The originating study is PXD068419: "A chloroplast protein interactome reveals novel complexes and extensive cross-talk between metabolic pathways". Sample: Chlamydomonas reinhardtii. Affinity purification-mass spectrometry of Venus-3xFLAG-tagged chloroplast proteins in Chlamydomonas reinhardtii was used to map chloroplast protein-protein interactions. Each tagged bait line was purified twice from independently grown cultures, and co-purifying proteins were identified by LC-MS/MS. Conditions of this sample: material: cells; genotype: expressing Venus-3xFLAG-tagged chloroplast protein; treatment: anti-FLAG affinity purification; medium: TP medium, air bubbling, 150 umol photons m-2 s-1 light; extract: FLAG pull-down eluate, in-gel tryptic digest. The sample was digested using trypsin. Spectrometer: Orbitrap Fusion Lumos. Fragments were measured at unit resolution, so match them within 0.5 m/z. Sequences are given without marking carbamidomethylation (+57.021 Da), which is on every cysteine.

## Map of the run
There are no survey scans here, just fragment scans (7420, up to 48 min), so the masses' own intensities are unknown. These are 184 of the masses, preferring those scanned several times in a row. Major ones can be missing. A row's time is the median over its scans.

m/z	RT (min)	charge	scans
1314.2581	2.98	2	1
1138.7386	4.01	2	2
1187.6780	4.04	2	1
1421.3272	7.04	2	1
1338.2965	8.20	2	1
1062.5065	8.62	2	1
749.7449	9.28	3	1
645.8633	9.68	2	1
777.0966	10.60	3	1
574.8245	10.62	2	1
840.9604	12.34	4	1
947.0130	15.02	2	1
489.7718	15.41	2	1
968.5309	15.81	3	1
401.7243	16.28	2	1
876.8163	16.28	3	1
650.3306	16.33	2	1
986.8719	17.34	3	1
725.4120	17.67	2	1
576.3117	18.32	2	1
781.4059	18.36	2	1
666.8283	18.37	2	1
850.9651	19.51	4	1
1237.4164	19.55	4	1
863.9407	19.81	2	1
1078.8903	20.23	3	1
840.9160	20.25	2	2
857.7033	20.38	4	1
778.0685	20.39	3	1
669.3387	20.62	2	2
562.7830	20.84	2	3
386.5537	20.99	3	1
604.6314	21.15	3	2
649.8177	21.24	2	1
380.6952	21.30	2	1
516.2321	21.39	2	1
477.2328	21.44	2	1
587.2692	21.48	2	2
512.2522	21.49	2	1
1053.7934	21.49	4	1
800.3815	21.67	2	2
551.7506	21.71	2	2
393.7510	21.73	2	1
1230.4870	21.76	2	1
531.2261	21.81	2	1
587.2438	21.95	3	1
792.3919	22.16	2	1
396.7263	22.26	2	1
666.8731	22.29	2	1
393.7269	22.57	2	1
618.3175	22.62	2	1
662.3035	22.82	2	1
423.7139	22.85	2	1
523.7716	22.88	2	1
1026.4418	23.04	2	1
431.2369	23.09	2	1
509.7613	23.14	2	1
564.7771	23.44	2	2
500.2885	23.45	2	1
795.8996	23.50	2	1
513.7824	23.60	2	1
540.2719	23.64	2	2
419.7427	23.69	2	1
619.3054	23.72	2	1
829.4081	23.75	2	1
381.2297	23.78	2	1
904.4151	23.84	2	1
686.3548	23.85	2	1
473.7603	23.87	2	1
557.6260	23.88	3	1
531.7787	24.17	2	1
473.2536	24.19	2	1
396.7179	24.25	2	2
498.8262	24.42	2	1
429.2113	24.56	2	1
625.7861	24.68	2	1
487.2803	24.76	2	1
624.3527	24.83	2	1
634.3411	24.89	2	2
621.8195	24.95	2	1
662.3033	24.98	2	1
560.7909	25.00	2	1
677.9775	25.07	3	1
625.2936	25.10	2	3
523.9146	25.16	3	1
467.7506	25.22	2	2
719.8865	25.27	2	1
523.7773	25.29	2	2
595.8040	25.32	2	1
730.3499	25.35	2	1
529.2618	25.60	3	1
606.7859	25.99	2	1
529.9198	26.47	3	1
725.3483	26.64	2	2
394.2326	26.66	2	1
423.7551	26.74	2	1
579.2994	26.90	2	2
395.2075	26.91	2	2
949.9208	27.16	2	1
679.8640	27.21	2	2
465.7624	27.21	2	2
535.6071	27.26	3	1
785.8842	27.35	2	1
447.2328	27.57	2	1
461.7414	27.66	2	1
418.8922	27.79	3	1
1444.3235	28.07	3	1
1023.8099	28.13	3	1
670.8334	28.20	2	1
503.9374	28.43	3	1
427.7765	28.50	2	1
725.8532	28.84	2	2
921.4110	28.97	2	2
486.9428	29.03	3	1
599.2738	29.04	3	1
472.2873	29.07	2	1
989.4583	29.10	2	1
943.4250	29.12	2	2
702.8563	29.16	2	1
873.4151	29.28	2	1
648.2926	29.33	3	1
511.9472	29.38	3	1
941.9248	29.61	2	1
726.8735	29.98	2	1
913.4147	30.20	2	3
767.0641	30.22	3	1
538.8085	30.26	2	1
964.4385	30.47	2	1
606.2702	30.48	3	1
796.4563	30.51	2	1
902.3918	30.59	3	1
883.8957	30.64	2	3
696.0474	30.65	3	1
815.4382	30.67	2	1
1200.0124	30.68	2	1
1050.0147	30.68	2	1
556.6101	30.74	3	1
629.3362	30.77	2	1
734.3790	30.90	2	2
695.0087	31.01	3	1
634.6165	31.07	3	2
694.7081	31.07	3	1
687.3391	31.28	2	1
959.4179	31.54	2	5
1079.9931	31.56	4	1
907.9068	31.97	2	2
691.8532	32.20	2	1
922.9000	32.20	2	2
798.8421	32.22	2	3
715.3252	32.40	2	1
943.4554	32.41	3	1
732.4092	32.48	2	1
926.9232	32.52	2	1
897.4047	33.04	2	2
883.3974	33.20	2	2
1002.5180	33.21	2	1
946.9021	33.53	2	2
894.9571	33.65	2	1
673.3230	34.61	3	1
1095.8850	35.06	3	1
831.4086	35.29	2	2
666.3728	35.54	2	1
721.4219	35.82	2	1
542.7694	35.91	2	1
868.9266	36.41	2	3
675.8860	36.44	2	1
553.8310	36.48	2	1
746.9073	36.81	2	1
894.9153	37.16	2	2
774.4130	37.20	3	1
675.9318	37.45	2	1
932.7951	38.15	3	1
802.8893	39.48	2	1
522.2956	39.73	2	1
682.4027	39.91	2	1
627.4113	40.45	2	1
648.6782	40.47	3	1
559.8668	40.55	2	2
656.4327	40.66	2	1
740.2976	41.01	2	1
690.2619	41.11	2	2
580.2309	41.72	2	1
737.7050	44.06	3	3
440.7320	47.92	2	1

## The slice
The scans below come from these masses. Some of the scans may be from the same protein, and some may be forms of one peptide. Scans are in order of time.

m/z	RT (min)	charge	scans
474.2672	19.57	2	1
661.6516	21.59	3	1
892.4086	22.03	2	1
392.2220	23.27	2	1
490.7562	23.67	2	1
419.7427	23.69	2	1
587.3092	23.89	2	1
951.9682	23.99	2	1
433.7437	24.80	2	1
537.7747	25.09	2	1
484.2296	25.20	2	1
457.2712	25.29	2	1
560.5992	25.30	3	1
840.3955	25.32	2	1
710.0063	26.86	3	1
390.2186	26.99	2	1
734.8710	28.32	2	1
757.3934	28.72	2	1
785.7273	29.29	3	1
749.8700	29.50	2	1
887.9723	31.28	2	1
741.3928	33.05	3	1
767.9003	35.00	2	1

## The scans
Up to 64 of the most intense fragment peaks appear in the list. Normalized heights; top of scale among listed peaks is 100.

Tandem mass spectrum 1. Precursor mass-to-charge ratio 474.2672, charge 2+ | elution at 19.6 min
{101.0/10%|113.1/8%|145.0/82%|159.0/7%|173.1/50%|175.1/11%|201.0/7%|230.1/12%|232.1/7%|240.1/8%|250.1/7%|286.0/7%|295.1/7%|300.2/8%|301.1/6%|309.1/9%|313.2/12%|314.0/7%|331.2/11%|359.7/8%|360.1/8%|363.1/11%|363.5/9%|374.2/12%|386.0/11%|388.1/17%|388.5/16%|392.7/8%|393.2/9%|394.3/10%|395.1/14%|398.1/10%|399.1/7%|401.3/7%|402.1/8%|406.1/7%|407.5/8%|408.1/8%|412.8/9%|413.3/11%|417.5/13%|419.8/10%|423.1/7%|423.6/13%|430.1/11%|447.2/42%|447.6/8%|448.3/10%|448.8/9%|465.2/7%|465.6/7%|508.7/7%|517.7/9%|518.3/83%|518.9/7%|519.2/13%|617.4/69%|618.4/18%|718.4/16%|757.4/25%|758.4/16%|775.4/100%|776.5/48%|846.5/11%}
Ions assigned:
ion	m/z
y1	175.1
y2	232.1
y4	447.2
y5	518.3
y6	617.4
y6 2+	309.1
y7	718.4
y7 2+	359.7
y8	775.4
y9	846.5
b2	173.1
b3	230.1
b4	331.2
b5	430.1
y8-H2O	757.4
a2	145.0
a5	402.1
precursor-H2O 2+	465.2
y6 isotope	618.4
y8 isotope	776.5
Peptide call: TAGTVASKGR
Match confidence: 0.99

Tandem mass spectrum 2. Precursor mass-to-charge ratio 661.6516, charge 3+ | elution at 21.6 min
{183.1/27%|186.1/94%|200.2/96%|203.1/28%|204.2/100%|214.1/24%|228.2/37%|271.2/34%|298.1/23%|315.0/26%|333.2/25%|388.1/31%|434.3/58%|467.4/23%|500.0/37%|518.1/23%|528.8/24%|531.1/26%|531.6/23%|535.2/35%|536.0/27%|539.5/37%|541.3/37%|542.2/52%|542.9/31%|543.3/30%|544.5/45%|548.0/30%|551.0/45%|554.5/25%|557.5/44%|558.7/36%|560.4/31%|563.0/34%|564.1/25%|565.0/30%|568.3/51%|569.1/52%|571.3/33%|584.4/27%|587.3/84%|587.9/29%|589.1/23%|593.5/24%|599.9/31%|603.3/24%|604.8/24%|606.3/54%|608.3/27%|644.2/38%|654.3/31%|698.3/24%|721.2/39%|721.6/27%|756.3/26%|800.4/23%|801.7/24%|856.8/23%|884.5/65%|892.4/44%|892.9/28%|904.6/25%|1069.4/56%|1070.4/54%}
Ions assigned:
ion	m/z
y2	204.2
y3	333.2
y4	434.3
y6	606.3
y7	721.2
y8	884.5
y10	1069.4
y14 2+	756.3
y15 2+	800.4
y16 2+	856.8
y17 2+	892.4
b2	200.2
b3	271.2
b6	587.3
b2-NH3	183.1
y5 or y10 2+	535.2
Peptide call: AKANSDAQQGKYDATTEGK
Match confidence: 0.99

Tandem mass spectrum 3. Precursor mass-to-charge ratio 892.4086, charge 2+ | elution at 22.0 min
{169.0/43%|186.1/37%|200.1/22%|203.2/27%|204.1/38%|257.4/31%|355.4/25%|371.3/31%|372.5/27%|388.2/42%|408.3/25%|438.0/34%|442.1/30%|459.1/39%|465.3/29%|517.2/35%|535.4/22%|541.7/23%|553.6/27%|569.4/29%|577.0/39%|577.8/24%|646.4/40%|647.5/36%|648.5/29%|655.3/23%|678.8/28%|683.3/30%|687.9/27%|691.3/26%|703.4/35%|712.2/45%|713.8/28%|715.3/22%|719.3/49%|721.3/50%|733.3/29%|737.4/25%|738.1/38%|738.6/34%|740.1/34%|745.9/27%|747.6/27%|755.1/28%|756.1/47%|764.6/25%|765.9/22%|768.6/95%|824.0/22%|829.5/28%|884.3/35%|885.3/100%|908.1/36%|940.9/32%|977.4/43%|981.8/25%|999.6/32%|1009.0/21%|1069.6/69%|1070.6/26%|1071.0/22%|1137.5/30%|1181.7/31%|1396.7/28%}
Compared with scan 2, the neutral mass is about 199.13 Da lighter. Shared peaks include that scan's y2, y7, y8 and y10. Shifted by that mass: scan 2's b6 to 388.2 (b4 here).
Ions assigned:
ion	m/z
y2	204.1
y7	721.3
y8	884.3
y10	1069.6
y13	1396.7
b2	186.1
b4	388.2
b5	459.1
b7	715.3
b2-NH3	169.0
b6-H2O	569.4
y5 or y10 2+	535.4
y10 isotope	1070.6
Peptide call: ANSDAQQGKYDATTEGK
Match confidence: 0.99

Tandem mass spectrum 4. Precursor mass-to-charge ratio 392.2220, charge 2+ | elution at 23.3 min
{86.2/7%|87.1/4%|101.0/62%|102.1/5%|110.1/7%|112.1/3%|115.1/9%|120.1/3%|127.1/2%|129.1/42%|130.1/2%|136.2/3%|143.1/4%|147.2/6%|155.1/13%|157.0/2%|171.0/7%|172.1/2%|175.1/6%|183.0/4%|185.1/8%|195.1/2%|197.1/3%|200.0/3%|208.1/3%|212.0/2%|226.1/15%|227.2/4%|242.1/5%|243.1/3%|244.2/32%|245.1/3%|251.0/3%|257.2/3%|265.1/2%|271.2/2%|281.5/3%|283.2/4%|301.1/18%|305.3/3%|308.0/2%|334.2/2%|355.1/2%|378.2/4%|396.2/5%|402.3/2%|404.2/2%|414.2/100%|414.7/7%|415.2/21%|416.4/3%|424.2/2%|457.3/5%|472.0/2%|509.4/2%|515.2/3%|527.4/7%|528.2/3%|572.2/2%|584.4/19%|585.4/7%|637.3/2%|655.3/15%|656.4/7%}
Ions assigned:
ion	m/z
y1	147.2
y2	244.2
y4	414.2
y5	527.4
y6	655.3
b2	257.2
y1-H2O	129.1
y2-H2O	226.1
a1	101.0
L/I immonium	86.2
y5 isotope	528.2
y6 isotope	656.4
Peptide call: QQLGLPQ
Match confidence: 0.65
Next best: anything else (prob. 0.35)

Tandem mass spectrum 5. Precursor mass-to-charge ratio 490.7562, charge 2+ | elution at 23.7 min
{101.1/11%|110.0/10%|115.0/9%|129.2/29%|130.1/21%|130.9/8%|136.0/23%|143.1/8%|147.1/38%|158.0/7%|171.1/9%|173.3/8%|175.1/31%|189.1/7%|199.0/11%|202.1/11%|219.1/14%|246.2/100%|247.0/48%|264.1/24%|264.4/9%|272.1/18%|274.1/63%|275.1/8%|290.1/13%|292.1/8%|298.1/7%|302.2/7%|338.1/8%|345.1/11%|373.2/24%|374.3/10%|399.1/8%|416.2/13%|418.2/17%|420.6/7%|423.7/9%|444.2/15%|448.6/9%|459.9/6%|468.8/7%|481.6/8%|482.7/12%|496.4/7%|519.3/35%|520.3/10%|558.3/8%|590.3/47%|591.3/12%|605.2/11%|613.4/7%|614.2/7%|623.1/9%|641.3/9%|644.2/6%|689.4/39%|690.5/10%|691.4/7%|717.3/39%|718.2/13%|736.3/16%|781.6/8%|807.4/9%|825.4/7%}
Ions assigned:
ion	m/z
y1	147.1
y2	246.2
y4	418.2
y5	519.3
y6	590.3
y7	689.4
b2	292.1
b2-H2O	274.1
b3-H2O	373.2
b4-H2O	444.2
b7-H2O	717.3
a1	101.1
a2	264.1
Y immonium	136.0
y5 isotope	520.3
y6 isotope	591.3
y7 isotope	690.5
b7-H2O isotope	718.2
Peptide call: QYVATGDVK
Match confidence: 0.99

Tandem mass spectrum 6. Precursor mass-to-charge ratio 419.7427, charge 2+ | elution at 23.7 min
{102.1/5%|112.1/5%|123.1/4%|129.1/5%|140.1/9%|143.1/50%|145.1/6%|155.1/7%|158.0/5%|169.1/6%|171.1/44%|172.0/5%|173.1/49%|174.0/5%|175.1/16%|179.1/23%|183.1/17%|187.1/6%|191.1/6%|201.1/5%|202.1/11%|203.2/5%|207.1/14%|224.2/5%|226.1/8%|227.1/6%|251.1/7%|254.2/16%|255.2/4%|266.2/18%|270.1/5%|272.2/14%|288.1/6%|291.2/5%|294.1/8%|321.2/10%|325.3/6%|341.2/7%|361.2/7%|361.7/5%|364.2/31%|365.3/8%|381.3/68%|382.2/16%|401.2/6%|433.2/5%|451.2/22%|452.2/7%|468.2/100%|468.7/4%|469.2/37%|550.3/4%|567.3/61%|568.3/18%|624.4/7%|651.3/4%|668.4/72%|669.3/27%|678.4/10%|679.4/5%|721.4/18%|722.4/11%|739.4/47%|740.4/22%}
Ions assigned: nothing assigned
Peptide call: no peptide assigned

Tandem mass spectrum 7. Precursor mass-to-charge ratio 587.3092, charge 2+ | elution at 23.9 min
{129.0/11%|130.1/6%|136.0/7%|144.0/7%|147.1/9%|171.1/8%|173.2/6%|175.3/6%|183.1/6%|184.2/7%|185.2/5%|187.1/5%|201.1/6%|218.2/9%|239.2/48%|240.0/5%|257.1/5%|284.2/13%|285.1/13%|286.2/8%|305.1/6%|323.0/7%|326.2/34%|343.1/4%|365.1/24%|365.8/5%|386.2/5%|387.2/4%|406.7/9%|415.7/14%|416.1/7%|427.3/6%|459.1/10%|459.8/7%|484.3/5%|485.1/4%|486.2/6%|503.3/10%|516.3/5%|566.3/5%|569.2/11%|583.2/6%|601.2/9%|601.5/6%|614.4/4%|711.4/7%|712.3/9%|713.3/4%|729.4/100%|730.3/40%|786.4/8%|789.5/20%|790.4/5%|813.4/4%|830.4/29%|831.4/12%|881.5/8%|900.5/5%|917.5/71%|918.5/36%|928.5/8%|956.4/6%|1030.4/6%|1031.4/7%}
Ions assigned:
ion	m/z
y1	147.1
y2	218.2
y4	503.3
y6	729.4
y6 2+	365.1
y7	830.4
y7 2+	415.7
y8	917.5
y8 2+	459.1
b1	144.0
b2	257.1
b8	956.4
y1-H2O	129.0
y2-NH3	201.1
y4-NH3	486.2
y5-H2O	614.4
y6-H2O	711.4
y6-NH3	712.3
y7-NH3	813.4
y7-H2O 2+	406.7
y8-NH3	900.5
b2-H2O	239.2
b3-H2O	326.2
b4-H2O	427.3
a8	928.5
y6-NH3 isotope	713.3
y6 isotope	730.3
y7 isotope	831.4
y8 isotope	918.5
Peptide call: (ac)-TISTPEREAK
Match confidence: 0.99

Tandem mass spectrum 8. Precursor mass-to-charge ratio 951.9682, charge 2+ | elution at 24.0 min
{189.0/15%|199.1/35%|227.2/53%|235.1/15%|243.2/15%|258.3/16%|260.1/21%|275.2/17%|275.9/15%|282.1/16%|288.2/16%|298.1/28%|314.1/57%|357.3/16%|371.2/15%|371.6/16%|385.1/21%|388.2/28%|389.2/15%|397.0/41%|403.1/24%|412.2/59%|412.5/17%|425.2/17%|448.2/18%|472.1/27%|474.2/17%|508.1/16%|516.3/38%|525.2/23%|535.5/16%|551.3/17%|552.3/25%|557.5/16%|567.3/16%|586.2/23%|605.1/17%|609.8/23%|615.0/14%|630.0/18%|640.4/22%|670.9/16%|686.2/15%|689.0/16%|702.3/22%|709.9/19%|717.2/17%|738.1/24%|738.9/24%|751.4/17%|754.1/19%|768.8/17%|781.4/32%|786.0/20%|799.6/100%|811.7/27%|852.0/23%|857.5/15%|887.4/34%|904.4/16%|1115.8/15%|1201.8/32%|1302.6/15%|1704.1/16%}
Ions assigned:
ion	m/z
y2	275.2
y3	388.2
y4	516.3
y7	799.6
y11	1201.8
y12	1302.6
y14 2+	738.9
y16 2+	852.0
b3	298.1
y3-NH3	371.2
b7 or y6	702.3
Peptide call: AEPESSTSAEDPSVKLQK
Match confidence: 0.99

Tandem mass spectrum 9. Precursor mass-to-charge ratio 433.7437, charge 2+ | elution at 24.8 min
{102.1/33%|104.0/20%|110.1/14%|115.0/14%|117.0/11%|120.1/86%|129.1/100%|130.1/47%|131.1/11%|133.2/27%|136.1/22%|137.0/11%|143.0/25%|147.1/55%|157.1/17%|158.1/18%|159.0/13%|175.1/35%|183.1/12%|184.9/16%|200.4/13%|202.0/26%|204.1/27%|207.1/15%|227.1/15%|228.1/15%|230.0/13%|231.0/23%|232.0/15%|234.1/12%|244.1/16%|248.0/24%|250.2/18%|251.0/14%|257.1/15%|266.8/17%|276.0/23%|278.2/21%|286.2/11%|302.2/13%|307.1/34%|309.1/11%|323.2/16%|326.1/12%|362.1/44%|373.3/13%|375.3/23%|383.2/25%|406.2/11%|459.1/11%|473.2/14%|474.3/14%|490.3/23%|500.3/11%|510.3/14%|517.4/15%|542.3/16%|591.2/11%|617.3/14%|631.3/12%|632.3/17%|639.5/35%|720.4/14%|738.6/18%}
Ions assigned:
ion	m/z
y1	147.1
y2	278.2
b3	375.3
b4	490.3
b6	720.4
y1-H2O	129.1
y4-H2O	474.3
M immonium	104.0
F immonium	120.1
Peptide call: KFVDVMK
Match confidence: 0.98

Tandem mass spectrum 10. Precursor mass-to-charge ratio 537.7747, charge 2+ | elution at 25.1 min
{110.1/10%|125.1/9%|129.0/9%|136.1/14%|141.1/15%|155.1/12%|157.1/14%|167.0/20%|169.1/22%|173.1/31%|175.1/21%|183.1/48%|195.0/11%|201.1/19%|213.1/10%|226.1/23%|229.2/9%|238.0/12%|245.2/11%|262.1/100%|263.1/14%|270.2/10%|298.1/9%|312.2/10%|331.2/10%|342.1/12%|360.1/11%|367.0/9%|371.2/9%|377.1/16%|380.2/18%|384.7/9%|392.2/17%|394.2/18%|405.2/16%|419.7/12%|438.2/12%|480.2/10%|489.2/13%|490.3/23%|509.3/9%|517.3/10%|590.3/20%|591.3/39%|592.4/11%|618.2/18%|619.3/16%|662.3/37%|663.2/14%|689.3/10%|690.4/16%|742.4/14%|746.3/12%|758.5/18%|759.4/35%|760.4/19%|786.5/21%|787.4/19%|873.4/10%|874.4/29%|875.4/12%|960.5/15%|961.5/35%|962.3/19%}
Ions assigned: nothing assigned
Peptide call: not identified

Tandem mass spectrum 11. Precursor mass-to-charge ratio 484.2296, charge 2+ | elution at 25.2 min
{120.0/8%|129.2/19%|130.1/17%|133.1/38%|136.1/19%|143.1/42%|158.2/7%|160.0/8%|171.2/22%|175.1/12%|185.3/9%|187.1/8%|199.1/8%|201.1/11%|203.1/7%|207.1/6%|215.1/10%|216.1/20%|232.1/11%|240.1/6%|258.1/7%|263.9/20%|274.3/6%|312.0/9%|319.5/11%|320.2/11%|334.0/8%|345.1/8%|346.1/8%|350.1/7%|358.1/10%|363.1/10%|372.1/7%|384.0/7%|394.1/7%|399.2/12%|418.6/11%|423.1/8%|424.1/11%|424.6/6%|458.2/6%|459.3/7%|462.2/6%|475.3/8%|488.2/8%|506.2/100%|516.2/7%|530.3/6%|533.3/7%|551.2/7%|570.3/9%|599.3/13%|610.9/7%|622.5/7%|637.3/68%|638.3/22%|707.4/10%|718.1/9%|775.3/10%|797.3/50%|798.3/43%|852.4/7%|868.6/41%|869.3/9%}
Ions assigned:
ion	m/z
y1	175.1
y2	274.3
y4	506.2
y5	637.3
y5 2+	319.5
y6	797.3
y6 2+	399.2
y7	868.6
b2	171.2
b4	462.2
y1-NH3	158.2
y4-H2O	488.2
b7-H2O	775.3
a2	143.1
precursor-H2O 2+	475.3
y5 isotope	638.3
Peptide call: VACMMTVR
Match confidence: 0.99

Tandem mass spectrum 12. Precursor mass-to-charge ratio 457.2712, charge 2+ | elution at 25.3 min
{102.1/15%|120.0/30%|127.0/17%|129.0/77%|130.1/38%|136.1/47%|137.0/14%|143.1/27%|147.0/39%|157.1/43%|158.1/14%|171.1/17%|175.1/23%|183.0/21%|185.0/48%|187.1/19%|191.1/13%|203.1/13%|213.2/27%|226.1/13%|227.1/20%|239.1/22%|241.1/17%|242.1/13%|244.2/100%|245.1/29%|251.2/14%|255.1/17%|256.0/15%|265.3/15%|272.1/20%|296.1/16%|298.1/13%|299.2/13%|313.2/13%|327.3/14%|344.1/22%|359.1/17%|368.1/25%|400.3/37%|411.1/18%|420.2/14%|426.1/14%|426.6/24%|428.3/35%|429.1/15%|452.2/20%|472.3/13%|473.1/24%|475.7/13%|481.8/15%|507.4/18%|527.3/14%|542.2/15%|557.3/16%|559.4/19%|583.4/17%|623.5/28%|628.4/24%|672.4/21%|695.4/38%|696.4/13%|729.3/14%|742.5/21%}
Ions assigned:
ion	m/z
y1	147.0
y2	244.2
y3	359.1
y5	559.4
y7	729.3
b2	185.0
y1-H2O	129.0
y2-H2O	226.1
y2-NH3	227.1
a2	157.1
Peptide call: LAAVISDPK
Match confidence: 0.99

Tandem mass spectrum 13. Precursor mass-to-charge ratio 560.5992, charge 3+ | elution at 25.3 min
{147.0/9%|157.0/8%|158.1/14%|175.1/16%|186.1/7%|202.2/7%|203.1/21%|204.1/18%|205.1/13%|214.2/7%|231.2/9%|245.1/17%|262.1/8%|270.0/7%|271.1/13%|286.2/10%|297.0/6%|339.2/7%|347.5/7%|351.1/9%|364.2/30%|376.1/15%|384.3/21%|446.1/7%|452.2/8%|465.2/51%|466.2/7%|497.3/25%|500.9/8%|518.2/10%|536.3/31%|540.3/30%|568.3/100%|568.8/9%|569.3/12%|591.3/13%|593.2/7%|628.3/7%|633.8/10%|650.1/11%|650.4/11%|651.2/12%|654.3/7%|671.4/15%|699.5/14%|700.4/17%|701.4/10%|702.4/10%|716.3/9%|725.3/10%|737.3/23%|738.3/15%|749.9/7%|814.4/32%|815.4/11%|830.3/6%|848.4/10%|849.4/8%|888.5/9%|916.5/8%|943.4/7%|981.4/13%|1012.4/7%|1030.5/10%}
Ions assigned:
ion	m/z
y1	147.0
y3	364.2
y4	465.2
y5	536.3
y7	737.3
y9	981.4
b2	214.2
b3	271.1
b4	384.3
b5	497.3
b6	568.3
b7	699.5
b8	814.4
b9	943.4
b10	1030.5
b10-H2O	1012.4
a6	540.3
a7	671.4
y4 isotope	466.2
b8 isotope	815.4
Peptide call: GRGILAMDESNATCGK
Match confidence: 0.99

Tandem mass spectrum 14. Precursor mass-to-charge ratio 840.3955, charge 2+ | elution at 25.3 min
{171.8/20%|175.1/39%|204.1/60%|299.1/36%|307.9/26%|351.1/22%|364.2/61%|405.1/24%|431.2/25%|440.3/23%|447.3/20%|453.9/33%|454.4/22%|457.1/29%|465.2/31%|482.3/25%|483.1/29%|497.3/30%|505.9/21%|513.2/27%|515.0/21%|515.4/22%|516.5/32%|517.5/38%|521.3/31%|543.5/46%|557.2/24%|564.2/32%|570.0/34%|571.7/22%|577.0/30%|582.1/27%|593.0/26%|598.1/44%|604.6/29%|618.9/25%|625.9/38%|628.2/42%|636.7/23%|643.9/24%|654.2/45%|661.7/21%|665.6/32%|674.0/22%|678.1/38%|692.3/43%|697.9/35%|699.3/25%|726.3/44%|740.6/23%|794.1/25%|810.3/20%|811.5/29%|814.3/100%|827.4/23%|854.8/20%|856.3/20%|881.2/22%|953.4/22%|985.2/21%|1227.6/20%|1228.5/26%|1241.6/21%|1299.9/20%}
The same neutral mass as scan 13, at another charge and at about the same time. The peaks in common include that scan's b5, b7, b8, y3 and y4.
Ions assigned:
ion	m/z
y2	204.1
y3	364.2
y4	465.2
y10 2+	557.2
b5	497.3
b7	699.3
b8	814.3
y4-H2O	447.3
y9-H2O 2+	482.3
Peptide call: GRGILAMDESNATCGK
Match confidence: 0.98

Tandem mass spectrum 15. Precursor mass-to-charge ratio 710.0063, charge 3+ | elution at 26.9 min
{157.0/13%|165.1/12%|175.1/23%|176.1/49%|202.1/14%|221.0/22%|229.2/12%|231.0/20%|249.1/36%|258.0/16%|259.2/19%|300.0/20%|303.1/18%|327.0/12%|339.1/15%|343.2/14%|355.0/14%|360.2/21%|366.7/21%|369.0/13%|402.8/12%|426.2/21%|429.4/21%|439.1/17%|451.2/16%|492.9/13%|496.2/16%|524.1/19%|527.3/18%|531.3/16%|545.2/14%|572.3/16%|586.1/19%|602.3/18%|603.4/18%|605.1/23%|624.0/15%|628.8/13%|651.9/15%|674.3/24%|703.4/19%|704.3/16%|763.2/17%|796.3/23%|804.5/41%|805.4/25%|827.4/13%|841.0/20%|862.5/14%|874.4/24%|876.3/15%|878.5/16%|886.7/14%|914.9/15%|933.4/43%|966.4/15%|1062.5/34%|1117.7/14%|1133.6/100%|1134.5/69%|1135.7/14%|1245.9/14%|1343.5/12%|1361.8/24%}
Ions assigned: nothing assigned
Peptide call: unidentified

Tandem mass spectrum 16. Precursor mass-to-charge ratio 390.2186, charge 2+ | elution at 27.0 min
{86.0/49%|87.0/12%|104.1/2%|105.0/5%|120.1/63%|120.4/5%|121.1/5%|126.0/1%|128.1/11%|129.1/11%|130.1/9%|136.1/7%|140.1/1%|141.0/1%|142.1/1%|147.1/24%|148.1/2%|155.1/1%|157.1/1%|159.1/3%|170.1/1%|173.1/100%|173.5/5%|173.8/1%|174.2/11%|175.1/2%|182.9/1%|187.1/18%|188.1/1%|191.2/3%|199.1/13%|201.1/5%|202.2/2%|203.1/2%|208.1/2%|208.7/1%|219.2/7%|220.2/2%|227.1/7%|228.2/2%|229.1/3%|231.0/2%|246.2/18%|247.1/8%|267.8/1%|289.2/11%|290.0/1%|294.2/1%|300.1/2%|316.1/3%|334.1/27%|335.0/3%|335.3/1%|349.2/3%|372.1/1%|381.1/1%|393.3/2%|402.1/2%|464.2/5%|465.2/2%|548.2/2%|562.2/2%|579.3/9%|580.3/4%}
Ions assigned:
ion	m/z
y1	147.1
y2	246.2
y3	393.3
y4	464.2
y5	579.3
b2	201.1
b3	316.1
y2-NH3	229.1
a2	173.1
L/I immonium	86.0
F immonium	120.1
y4 isotope	465.2
y5 isotope	580.3
Peptide call: SIDAFVK
Match confidence: 0.95

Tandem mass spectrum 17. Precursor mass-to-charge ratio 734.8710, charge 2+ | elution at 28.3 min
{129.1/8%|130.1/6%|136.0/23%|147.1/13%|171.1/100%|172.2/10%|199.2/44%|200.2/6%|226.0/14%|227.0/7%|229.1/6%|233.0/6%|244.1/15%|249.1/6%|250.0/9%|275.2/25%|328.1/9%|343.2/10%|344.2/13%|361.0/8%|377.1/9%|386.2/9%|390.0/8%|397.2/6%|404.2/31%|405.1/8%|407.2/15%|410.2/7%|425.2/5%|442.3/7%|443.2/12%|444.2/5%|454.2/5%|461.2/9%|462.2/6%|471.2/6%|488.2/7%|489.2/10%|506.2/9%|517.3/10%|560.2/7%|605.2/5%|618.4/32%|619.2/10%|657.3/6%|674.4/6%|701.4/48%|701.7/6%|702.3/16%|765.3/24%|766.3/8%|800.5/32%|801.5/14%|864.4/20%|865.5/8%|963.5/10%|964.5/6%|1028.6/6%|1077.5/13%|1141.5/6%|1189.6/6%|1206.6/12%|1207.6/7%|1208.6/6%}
Ions assigned:
ion	m/z
y1	147.1
y3	275.2
y4	404.2
y5	517.3
y6	618.4
y7	765.3
y8	864.4
y10	1141.5
b2	199.2
b3	328.1
b4	442.3
b5	605.2
y1-H2O	129.1
y4-H2O	386.2
b4-NH3	425.2
a2	171.1
Y immonium	136.0
y4 isotope	405.1
y6 isotope	619.2
y7 isotope	766.3
y8 isotope	865.5
Peptide call: VVENYVM(ox)TIEGAK
Match confidence: 0.99

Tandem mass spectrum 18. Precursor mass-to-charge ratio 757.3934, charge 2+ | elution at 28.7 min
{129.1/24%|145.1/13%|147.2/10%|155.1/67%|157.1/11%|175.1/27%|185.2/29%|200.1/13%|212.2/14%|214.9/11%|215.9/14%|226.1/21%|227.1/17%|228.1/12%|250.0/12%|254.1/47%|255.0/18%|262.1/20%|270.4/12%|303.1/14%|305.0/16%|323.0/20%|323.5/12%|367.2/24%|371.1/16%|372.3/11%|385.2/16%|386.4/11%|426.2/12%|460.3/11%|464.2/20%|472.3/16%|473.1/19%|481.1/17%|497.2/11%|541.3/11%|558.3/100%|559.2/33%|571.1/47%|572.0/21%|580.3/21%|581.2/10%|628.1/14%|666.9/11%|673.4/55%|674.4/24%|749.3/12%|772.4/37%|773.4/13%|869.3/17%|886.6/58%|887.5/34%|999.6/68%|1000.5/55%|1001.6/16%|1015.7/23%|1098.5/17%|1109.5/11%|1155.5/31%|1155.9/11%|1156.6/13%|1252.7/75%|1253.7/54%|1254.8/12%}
Ions assigned:
ion	m/z
y1	175.1
y2	303.1
y5	558.3
y6	673.4
y7	772.4
y8	886.6
y9	999.6
y11	1155.5
y12	1252.7
b2	262.1
y1-H2O	157.1
y3-NH3	385.2
y5-NH3	541.3
b5-H2O	497.2
y5 isotope	559.2
y6 isotope	674.4
y7 isotope	773.4
y8 isotope	887.5
y12 isotope	1253.7
Peptide call: TCPGVLNVDVGVQR
Match confidence: 0.99

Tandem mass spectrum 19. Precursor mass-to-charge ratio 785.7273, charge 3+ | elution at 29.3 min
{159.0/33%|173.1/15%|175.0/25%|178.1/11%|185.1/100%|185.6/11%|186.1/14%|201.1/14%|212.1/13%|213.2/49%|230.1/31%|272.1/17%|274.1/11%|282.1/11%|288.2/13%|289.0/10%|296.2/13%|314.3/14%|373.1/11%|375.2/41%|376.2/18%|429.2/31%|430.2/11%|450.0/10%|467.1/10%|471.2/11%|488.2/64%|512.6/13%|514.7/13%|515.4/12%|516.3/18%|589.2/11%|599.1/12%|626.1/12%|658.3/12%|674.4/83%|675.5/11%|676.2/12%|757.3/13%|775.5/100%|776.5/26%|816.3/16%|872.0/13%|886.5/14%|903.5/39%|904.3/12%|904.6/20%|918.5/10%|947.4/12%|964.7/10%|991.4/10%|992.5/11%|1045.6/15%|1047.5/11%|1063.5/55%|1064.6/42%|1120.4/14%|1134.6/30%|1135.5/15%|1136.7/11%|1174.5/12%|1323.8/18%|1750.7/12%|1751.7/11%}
Ions assigned:
ion	m/z
y1	175.0
y2	274.1
y3	375.2
y4	488.2
y5	674.4
y6	775.5
y7	903.5
y8	1063.5
y9	1134.6
y15	1750.7
b2	213.2
b8	918.5
b17 2+	991.4
y4-NH3	471.2
y6-H2O	757.3
y7-NH3	886.5
y8-H2O	1045.6
a2	185.1
W immonium	159.0
y5 isotope	675.5
y6 isotope	776.5
y8 isotope	1064.6
y9 isotope	1135.5
y15 isotope	1751.7
Peptide call: VLYTKPTDDSTACQTWLTVR
Match confidence: 0.99

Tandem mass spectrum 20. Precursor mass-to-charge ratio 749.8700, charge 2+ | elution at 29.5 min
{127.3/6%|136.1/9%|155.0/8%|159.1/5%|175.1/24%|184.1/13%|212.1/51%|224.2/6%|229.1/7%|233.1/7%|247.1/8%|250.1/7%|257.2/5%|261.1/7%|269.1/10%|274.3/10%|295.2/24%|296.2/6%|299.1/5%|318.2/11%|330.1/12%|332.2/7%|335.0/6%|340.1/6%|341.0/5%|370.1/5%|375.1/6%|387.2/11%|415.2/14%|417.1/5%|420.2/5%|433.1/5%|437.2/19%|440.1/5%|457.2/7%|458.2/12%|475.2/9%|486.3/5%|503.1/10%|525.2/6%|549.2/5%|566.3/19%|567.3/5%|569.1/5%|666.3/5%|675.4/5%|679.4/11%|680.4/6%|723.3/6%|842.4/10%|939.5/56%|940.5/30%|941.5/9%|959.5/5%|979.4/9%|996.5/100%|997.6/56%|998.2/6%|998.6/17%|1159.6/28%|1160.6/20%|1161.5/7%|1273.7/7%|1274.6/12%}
Ions assigned:
ion	m/z
y1	175.1
y2	274.3
y3	437.2
y4	566.3
y5	679.4
y6	842.4
y7	939.5
y8	996.5
y9	1159.6
y10	1273.7
b4	340.1
b5	503.1
y2-NH3	257.2
y3-NH3	420.2
y4-NH3	549.2
y8-NH3	979.4
b5-NH3	486.3
a5	475.2
Y immonium	136.1
y4 isotope	567.3
y5 isotope	680.4
y7 isotope	940.5
y8 isotope	997.6
y9 isotope	1160.6
Peptide call: AGPNYGPYIEYVR
Match confidence: 0.99

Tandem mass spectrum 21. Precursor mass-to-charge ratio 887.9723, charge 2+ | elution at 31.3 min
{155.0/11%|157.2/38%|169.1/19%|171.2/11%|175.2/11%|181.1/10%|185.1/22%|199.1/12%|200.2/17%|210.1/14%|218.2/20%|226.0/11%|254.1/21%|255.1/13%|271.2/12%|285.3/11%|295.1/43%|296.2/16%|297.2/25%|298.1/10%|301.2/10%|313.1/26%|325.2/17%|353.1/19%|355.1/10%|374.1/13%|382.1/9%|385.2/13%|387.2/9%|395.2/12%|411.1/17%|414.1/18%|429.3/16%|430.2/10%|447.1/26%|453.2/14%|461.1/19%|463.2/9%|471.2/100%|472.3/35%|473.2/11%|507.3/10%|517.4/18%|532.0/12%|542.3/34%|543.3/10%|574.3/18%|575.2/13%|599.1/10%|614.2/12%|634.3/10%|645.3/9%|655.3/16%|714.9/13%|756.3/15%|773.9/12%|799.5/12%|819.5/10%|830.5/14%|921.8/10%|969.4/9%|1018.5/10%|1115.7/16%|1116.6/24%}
Ions assigned:
ion	m/z
y2	218.2
y4	374.1
y5	471.2
y6	542.3
y7	655.3
y10	1018.5
y11	1115.7
b2	185.1
y5-H2O	453.2
a2	157.2
y5 isotope	472.3
y6 isotope	543.3
Peptide call: AIYPTNPAEYLAPGVAK
Match confidence: 0.99

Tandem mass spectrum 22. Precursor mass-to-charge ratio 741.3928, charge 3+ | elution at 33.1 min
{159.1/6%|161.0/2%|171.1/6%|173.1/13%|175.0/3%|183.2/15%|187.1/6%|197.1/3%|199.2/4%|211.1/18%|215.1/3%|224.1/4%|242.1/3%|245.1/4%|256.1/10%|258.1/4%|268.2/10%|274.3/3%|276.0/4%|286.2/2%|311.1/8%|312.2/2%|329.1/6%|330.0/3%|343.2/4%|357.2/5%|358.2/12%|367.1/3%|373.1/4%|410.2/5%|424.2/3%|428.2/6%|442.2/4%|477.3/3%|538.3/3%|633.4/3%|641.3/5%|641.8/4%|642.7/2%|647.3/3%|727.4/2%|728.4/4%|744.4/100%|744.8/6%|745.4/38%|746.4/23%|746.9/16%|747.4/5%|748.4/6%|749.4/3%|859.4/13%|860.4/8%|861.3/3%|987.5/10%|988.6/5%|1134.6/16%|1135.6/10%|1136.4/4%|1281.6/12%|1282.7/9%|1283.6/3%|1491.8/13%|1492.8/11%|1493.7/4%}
Ions assigned:
ion	m/z
y5	647.3
y6	744.4
y7	859.4
y8	987.5
y9	1134.6
y10	1281.6
y10 2+	641.3
y12	1491.8
y12 2+	746.9
b2	173.1
y6-NH3	727.4
b3-H2O	242.1
b4-H2O	329.1
y7 isotope	860.4
y8 isotope	988.6
y9 isotope	1135.6
y10 isotope	1282.7
y12 isotope	1492.8
Peptide call: ATSSVVSVPIFFKDPMNINR
Match confidence: 0.90

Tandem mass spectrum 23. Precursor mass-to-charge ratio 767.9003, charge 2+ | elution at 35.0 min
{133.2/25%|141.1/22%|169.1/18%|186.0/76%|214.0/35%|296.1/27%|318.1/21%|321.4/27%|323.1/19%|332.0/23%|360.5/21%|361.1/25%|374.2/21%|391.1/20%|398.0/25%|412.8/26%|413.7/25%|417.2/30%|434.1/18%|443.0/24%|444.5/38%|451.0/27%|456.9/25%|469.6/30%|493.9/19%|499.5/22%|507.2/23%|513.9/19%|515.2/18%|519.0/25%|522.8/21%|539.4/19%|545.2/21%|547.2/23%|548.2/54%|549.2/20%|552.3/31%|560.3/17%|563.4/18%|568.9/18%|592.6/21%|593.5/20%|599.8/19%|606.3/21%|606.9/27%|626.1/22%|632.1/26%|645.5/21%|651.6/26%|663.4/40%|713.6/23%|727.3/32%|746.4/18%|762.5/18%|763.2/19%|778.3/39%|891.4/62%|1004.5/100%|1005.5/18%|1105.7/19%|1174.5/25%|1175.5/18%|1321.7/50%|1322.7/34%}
Ions assigned:
ion	m/z
y4	548.2
y5	663.4
y6	778.3
y7	891.4
y8	1004.5
y10	1174.5
y11	1321.7
b2	214.0
b3	361.1
a2	186.0
y4 isotope	549.2
y8 isotope	1005.5
y10 isotope	1175.5
y11 isotope	1322.7
Peptide call: NVFGIIIDDEIMR
Match confidence: 0.99

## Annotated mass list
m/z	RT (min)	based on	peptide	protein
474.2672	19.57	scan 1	TAGTVASKGR	ALDCHL
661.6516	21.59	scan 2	AKANSDAQQGKYDATTEGK	ALDCHL
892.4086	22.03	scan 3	ANSDAQQGKYDATTEGK	ALDCHL
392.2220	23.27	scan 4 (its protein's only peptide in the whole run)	QQLGLPQ (uncertain)	RRM domain-containing protein (A0A2K3E6B7), if the peptide is right (rests on one peptide)
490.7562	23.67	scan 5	QYVATGDVK	Uncharacterized protein (A8IFN3)
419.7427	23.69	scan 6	unlabelled	-
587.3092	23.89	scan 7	(ac)-TISTPEREAK	psaA
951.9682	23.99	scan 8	AEPESSTSAEDPSVKLQK	Cyanobacterial aminoacyl-tRNA synthetase CAAD domain-containing protein (A8IAW5)
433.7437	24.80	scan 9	KFVDVMK	ALDCHL
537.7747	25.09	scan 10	unlabelled	-
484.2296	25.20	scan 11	VACMMTVR	PORA
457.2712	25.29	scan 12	LAAVISDPK	PORA
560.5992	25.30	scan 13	GRGILAMDESNATCGK	ALDCHL
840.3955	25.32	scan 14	GRGILAMDESNATCGK	ALDCHL
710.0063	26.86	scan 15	unlabelled	-
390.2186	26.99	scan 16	SIDAFVK	Cyanobacterial aminoacyl-tRNA synthetase CAAD domain-containing protein (A8IAW5)
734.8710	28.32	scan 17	VVENYVM(ox)TIEGAK	Flagellar associated protein (A0A2K3D6N5)
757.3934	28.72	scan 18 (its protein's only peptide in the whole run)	TCPGVLNVDVGVQR	4Fe-4S ferredoxin-type domain-containing protein (A0A2K3DZ46) (rests on one peptide)
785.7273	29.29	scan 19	VLYTKPTDDSTACQTWLTVR	Flagellar associated protein (A0A2K3D6N5)
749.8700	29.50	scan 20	AGPNYGPYIEYVR	Flagellar associated protein (A0A2K3D6N5)
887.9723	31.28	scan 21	AIYPTNPAEYLAPGVAK	Flagellar associated protein (A0A2K3D6N5)
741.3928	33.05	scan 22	ATSSVVSVPIFFKDPMNINR	Flagellar associated protein (A0A2K3D6N5)
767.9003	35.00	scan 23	NVFGIIIDDEIMR	Uncharacterized protein (A8I775)

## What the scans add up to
- Scans 1, 2, 3, 9, 13 and 14: 5 peptides of Fructose-bisphosphate aldolase 1, chloroplastic (ALDCHL, Q42690). These scans cover residues 37-60, 110-116 and 346-364 of its 377 residues.
- Scans 8 and 16: 2 peptides of Cyanobacterial aminoacyl-tRNA synthetase CAAD domain-containing protein (CHLRE_10g433950v5, A8IAW5). These scans cover residues 39-56 and 139-145 of its 151 residues.
- Scans 11 and 12: 2 peptides of Protochlorophyllide reductase, chloroplastic (PORA, Q39617). These scans cover residues 276-283 and 343-351 of its 397 residues.
- Scans 17, 19, 20, 21 and 22: 5 peptides of Flagellar associated protein (CHLRE_12g544450v5, A0A2K3D6N5). These scans cover residues 320-332, 632-651, 686-705, 748-760 and 765-781 of its 784 residues.